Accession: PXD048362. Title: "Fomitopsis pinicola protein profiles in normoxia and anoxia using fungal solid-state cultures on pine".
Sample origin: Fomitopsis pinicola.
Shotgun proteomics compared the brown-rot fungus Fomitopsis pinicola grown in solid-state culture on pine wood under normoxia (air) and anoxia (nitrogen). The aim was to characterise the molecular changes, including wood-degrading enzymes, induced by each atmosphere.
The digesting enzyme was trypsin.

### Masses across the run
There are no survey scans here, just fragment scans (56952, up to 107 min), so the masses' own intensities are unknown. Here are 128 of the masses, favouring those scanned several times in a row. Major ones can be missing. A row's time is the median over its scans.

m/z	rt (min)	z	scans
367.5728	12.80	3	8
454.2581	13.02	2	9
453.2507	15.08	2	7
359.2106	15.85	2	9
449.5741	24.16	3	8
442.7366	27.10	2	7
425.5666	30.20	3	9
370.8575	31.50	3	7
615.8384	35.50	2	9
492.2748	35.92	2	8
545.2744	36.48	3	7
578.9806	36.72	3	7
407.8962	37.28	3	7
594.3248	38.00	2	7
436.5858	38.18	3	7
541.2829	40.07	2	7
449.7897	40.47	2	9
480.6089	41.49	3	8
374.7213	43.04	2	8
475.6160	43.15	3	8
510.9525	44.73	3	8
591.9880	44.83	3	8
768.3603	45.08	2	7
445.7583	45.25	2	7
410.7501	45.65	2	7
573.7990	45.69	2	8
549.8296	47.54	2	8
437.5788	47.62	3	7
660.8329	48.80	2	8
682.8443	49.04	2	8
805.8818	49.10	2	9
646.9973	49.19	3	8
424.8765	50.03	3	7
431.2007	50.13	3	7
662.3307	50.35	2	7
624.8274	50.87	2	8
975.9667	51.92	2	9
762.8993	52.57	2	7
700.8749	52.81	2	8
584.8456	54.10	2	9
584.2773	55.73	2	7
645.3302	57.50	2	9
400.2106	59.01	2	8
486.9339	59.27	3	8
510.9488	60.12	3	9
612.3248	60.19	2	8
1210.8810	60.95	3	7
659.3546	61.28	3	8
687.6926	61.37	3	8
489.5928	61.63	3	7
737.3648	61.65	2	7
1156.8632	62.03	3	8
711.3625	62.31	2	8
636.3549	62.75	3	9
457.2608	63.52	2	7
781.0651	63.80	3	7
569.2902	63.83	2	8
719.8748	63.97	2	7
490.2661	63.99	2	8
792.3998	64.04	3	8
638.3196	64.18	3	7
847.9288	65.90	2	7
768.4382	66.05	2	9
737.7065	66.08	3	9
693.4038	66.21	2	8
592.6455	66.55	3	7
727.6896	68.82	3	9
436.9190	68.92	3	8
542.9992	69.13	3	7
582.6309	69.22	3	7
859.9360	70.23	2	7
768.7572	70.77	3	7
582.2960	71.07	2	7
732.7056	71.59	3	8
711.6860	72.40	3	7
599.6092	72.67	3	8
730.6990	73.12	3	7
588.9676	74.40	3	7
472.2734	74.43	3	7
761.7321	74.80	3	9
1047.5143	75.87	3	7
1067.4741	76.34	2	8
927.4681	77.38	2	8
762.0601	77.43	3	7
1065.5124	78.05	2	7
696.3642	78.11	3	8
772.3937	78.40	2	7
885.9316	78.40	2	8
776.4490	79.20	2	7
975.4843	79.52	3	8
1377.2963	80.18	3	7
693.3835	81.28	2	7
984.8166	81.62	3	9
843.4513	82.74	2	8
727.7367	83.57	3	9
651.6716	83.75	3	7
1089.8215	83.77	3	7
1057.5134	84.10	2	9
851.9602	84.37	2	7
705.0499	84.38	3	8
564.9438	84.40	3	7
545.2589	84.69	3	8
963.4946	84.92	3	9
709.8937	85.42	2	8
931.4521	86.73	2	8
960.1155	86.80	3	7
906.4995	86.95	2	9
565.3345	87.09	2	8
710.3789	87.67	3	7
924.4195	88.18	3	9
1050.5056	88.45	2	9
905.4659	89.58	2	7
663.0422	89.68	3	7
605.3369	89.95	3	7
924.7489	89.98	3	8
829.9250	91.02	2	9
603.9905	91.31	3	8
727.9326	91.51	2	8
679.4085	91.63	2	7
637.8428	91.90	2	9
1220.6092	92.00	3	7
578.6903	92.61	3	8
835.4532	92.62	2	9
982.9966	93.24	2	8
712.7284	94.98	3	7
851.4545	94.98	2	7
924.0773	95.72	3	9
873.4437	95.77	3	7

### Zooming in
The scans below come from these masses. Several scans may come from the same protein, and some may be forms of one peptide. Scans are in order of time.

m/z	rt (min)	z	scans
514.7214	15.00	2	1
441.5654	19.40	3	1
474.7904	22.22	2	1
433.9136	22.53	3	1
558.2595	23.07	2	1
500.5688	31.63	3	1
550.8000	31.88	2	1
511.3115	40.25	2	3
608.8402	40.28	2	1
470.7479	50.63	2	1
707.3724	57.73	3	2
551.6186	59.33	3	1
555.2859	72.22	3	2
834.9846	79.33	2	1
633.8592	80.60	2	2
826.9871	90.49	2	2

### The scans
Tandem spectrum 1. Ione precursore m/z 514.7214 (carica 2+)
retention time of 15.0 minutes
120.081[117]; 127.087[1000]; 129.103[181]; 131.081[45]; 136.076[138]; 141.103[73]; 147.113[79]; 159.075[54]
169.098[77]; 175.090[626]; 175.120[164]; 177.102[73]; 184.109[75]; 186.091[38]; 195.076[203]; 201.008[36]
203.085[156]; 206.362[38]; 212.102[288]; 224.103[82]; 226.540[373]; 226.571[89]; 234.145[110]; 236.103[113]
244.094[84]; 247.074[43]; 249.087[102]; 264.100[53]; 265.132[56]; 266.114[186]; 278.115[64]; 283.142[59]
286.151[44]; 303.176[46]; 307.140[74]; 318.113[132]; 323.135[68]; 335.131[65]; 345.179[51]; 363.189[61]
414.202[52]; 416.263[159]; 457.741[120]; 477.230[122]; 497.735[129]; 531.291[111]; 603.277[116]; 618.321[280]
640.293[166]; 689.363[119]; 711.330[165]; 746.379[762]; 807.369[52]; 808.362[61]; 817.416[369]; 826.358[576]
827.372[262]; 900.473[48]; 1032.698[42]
Peak annotations:
129.10  y(1)-18
136.08  imm(Y)
147.11  y(1)
175.09  a(2)
203.09  b(2)
234.15  y(2)
318.11  b(3)
345.18  y(3)-18
363.19  y(3)
477.23  y(4)
640.29  y(5)
711.33  y(6)
826.36  y(7)
Interpretation: AMDAYNESK (99%)
Probably mixed in: NPAGASDLQR (2+), giving y(1) 175.12, b(2) 212.10, b(3) 283.14, y(2) 303.18, y(3) 416.26, y(4) 531.29, y(5) 618.32, y(6) 689.36, y(7) 746.38, y(8) 817.42

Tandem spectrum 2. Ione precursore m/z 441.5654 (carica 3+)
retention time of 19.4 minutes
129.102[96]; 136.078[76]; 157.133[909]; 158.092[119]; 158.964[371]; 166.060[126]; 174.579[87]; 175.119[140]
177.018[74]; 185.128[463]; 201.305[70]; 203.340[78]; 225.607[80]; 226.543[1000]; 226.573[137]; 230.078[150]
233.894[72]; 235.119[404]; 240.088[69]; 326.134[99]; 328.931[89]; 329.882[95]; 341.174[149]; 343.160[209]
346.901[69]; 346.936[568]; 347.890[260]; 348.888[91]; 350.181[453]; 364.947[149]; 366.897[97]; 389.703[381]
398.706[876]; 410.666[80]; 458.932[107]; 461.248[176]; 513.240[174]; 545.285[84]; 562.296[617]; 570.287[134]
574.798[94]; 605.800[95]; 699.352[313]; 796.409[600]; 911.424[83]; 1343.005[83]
Peak annotations:
157.13  a(2)
158.09  y(1)-17
175.12  y(1)
185.13  b(2)
230.08  int ND
235.12  int PH
341.17  y(6)-18(2+)
343.16  int LND
350.18  y(6)(2+)
389.70  y(7)-18(2+)
398.71  y(7)(2+)
461.25  y(4)
513.24  y(9)(2+)
562.30  y(5)
574.80  b(11)(2+)
699.35  y(6)
796.41  y(7)
911.42  y(8)
Interpretation: LALNDPHTNATR (99%)

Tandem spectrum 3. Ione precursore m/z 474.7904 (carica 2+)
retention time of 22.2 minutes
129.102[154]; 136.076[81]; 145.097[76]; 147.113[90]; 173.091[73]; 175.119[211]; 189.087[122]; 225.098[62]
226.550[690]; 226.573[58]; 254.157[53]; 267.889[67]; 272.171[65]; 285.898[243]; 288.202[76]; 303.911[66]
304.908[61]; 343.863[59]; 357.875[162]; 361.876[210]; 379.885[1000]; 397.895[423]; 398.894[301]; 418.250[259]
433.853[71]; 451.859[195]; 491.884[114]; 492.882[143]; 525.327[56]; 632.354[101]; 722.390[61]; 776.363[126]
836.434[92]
Peak annotations: -
Interpretation: none found

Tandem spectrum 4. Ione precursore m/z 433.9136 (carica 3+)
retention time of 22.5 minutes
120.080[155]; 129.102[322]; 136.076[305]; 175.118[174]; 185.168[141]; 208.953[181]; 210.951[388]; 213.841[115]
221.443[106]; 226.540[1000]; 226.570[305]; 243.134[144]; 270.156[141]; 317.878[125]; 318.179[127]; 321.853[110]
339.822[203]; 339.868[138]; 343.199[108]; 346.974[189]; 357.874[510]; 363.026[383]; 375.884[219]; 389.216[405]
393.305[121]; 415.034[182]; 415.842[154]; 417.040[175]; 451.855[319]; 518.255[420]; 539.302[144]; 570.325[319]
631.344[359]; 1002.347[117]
Peak annotations:
129.10  y(1)-18
318.18  y(3)
389.22  y(4)
518.26  y(5)
570.33  b(6)
631.34  y(6)
Interpretation: AKAEGIVLEANGK (90%)

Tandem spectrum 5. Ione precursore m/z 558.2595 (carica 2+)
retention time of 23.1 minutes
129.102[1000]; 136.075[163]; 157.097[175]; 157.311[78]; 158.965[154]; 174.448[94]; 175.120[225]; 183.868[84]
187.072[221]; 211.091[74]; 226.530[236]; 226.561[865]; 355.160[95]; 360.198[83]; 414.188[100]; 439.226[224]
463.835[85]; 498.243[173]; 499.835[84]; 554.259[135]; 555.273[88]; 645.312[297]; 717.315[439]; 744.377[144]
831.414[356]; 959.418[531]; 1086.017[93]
Peak annotations:
129.10  a(2)
136.08  imm(Y)
157.10  b(2)
175.12  y(1)
414.19  y(6)-18(2+)
439.23  y(3)
554.26  y(4)
717.32  y(5)
959.42  y(8)
Interpretation: GVGGQYDYTR (99%)

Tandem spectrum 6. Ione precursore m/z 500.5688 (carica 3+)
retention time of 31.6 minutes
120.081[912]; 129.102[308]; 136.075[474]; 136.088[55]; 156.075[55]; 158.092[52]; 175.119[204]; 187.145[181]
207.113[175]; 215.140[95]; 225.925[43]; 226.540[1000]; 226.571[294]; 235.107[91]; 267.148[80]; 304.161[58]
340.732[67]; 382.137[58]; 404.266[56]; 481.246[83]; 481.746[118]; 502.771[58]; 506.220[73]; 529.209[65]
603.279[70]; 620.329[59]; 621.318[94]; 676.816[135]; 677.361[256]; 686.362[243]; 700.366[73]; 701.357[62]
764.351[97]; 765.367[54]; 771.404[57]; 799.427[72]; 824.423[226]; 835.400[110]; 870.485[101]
Peak annotations:
120.08  imm(F)
158.09  y(1)-17
175.12  y(1)
267.15  a(2)
382.14  int DEH
404.27  y(3)
481.25  y(8)(2+)
603.28  y(10)(2+)
620.33  y(5)
676.82  y(11)(2+)
677.36  y(6)
824.42  y(7)
Interpretation: FFDEHFGTDKTR (99%)

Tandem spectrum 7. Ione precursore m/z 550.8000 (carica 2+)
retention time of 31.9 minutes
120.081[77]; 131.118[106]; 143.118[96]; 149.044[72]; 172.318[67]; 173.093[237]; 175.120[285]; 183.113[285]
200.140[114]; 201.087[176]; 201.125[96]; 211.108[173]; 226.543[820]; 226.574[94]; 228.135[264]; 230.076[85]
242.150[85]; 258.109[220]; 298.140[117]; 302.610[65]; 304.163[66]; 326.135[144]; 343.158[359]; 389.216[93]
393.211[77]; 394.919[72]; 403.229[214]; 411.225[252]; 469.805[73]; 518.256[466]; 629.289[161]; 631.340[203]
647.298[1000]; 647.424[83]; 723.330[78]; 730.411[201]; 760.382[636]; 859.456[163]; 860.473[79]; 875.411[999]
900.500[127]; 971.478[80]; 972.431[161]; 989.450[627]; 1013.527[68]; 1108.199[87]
Relative to scan 4, this peptide measures about 199.13 Da lighter. Recurring here: that scan's y(4), y(5) and y(6).
Peak annotations:
173.09  a(2)
201.09  b(2)
258.11  b(3)
389.22  y(4)
518.26  y(5)
631.34  y(6)
730.41  y(7)
900.50  y(9)
Interpretation: AEGIVLEANGK (99%)
Probably mixed in: LNDIEDVER (2+), giving y(1) 175.12, b(2) 228.14, y(2) 304.16, b(3) 343.16, y(3) 403.23, y(5) 647.30, y(6) 760.38, y(7) 875.41, y(8) 989.45

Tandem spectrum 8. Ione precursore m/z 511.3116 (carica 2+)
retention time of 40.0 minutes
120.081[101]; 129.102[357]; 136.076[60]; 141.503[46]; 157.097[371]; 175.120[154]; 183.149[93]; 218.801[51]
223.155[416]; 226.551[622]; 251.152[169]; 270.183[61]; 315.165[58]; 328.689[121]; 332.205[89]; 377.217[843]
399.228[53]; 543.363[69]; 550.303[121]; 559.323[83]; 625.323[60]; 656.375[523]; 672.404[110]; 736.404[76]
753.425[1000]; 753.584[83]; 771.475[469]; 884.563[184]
Peak annotations:
175.12  y(1)
223.16  a(2)
251.15  b(2)
332.21  b(3)-18
543.36  y(5)
550.30  b(5)
672.40  y(6)
771.48  y(7)
884.56  y(8)
Interpretation: HIVEALLAR (99%)
Probably mixed in: GVLPPNLQGK (2+), giving b(2) 157.10, b(3) 270.18, y(5) 559.32, y(6) 656.38, y(7) 753.43

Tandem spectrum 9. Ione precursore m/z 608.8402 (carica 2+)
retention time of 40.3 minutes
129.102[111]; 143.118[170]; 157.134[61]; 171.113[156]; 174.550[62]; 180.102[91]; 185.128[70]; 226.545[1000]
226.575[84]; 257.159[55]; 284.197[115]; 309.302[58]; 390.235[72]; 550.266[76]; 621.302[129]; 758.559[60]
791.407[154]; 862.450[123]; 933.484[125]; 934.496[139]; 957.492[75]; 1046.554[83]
Peak annotations:
129.10  y(1)-18
143.12  a(2)
171.11  b(2)
284.20  b(3)
390.24  y(4)
550.27  y(5)
621.30  y(6)
791.41  y(8)
862.45  y(9)
933.48  y(10)
Interpretation: AVIAAAVAC(cam)GVSK (99%)

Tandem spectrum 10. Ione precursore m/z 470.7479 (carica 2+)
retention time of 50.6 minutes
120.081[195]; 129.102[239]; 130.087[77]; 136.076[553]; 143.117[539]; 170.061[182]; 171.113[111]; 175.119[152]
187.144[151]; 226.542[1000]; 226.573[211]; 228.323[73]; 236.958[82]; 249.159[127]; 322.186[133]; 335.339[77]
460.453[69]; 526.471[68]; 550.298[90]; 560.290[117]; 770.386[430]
Peak annotations:
120.08  imm(F)
136.08  imm(Y)
143.12  a(2)
171.11  b(2)
175.12  y(1)
322.19  y(2)
550.30  y(4)
770.39  y(6)
Interpretation: GIGYVEFR (65%); GIGYEFVR (10%)
More than one sequence is compatible with the scan.

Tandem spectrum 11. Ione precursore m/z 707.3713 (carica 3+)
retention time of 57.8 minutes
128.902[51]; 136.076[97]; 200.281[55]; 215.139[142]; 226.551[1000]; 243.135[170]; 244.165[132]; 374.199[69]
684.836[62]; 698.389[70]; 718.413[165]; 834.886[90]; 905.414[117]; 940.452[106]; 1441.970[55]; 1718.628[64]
Peak annotations:
136.08  imm(Y)
244.17  y(2)
374.20  b(3)
718.41  y(6)
905.41  b(8)
Interpretation: VHHVDTTDPSTLVPYLTPK (60%)

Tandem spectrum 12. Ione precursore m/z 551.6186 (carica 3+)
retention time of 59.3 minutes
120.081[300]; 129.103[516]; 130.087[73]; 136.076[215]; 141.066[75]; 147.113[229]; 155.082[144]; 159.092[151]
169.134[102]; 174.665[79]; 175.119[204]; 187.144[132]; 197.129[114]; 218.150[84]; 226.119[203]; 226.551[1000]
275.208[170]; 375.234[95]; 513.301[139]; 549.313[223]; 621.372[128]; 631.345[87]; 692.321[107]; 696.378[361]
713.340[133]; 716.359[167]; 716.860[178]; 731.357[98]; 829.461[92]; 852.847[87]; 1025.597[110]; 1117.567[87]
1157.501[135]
Peak annotations: -
Interpretation: no reliable match

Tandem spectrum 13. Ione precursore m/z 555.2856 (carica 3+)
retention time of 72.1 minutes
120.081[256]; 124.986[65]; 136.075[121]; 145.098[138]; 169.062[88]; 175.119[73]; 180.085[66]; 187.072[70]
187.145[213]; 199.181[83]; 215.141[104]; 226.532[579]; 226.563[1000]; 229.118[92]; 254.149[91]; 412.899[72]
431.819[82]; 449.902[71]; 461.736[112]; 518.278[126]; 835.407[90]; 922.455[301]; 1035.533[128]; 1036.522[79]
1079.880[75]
Peak annotations:
120.08  imm(F)
136.08  imm(Y)
169.06  b(2)-18
175.12  y(1)
187.07  b(2)
461.74  y(7)(2+)
518.28  y(8)(2+)
835.41  y(6)
922.46  y(7)
1035.53  y(8)
Interpretation: EGIDTIISYNHVFR (90%)

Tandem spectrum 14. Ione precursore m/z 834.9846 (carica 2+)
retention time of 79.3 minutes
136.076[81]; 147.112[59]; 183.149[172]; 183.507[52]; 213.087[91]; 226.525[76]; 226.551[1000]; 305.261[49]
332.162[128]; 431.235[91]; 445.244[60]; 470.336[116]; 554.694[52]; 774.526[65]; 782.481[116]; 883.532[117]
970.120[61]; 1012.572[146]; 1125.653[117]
Peak annotations:
147.11  y(1)
332.16  b(3)
431.24  b(4)
470.34  y(4)
782.48  y(7)
883.53  y(8)
1012.57  y(9)
1125.65  y(10)
Interpretation: IAM(ox)VLLETPTNPLLK (99%)

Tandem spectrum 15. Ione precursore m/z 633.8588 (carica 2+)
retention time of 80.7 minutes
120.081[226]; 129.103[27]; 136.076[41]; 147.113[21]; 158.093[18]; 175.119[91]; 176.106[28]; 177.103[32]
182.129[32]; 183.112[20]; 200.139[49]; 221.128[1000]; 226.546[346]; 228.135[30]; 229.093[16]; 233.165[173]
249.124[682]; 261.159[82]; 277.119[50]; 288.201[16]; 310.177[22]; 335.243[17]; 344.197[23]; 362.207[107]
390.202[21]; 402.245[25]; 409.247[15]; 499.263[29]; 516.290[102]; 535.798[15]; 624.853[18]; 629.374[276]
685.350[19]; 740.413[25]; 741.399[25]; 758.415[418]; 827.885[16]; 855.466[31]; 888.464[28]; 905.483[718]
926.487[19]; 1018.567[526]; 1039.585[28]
Peak annotations:
120.08  imm(F)
129.10  y(1)-18
136.08  imm(Y)
147.11  y(1)
200.14  a(2)
228.14  b(2)
310.18  y(2)
409.25  y(3)
624.85  parent-18(2+)
685.35  y(5)
855.47  y(7)
926.49  y(8)
1039.59  y(9)
Interpretation: QVLAGLFEVYK (90%)
Probably mixed in: TFLFEINNIR (2+), giving y(1) 175.12, b(2) 249.12, y(2) 288.20, b(3) 362.21, y(3) 402.25, y(4) 516.29, y(5) 629.37, y(6) 758.42, y(7) 905.48, y(8) 1018.57

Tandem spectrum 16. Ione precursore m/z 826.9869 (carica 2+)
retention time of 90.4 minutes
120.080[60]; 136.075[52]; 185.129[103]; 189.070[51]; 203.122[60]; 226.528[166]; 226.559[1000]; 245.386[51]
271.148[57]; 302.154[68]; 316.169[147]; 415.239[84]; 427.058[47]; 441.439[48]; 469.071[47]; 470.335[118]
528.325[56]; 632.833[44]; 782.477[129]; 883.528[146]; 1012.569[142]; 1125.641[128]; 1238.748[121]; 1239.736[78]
Compared with scan 14, this peptide measures about 16.00 Da lighter. The peaks in common include that scan's y(4), y(7), y(8) and y(9). Moved by the same mass: scan 14's b(3) to 316.17, b(4) to 415.24.
Peak annotations:
185.13  b(2)
302.15  int AMV
316.17  b(3)
415.24  b(4)
470.34  y(4)
528.33  b(5)
782.48  y(7)
883.53  y(8)
1012.57  y(9)
1238.75  y(11)
Interpretation: IAMVLLETPTNPLLK (99%)

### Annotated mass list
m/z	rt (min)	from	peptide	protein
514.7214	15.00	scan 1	AMDAYNESK	3-beta hydroxysteroid dehydrogenase/isomerase domain-containing protein (S8DV93)
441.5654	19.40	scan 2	LALNDPHTNATR	Cystathionine beta-lyase (S8FT33)
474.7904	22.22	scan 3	no label	-
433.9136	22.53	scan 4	AKAEGIVLEANGK	3-beta hydroxysteroid dehydrogenase/isomerase domain-containing protein (S8DV93)
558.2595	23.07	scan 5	GVGGQYDYTR	Cystathionine beta-lyase (S8FT33)
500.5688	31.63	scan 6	FFDEHFGTDKTR	3-beta hydroxysteroid dehydrogenase/isomerase domain-containing protein (S8DV93)
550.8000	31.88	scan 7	AEGIVLEANGK	3-beta hydroxysteroid dehydrogenase/isomerase domain-containing protein (S8DV93)
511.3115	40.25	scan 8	HIVEALLAR	3-beta hydroxysteroid dehydrogenase/isomerase domain-containing protein (S8DV93)
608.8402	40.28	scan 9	AVIAAAVAC(cam)GVSK	3-beta hydroxysteroid dehydrogenase/isomerase domain-containing protein (S8DV93)
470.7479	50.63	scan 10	GIGYVEFR (uncertain)	Splicing factor, CC1-like protein (A0A165T2U7), if the peptide is right
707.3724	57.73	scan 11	VHHVDTTDPSTLVPYLTPK (uncertain)	Cystathionine beta-lyase (S8FT33), if the peptide is right
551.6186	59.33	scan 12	no label	-
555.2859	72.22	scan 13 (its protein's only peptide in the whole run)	EGIDTIISYNHVFR	Carboxylic ester hydrolase (S8DPS1) (rests on one peptide)
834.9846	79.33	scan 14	IAM(ox)VLLETPTNPLLK	Cystathionine beta-lyase (S8FT33)
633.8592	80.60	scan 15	QVLAGLFEVYK	3-beta hydroxysteroid dehydrogenase/isomerase domain-containing protein (S8DV93)
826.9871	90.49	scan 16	IAMVLLETPTNPLLK	Cystathionine beta-lyase (S8FT33)

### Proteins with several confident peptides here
- Scans 1, 4, 6, 7, 8, 9 and 15: 7 peptides of 3-beta hydroxysteroid dehydrogenase/isomerase domain-containing protein (FOMPIDRAFT_1032342, S8DV93, Fomitopsis schrenkii). These scans cover residues 21-29, 96-108, 137-158, 178-188 and 339-350 of its 433 residues.
- Scans 2, 5, 14 and 16: 3 peptides of Cystathionine beta-lyase (FOMPIDRAFT_1145026, S8FT33, Fomitopsis schrenkii). These scans cover residues 57-66, 155-169 and 423-434 of its 896 residues. Scan 11 may belong here too.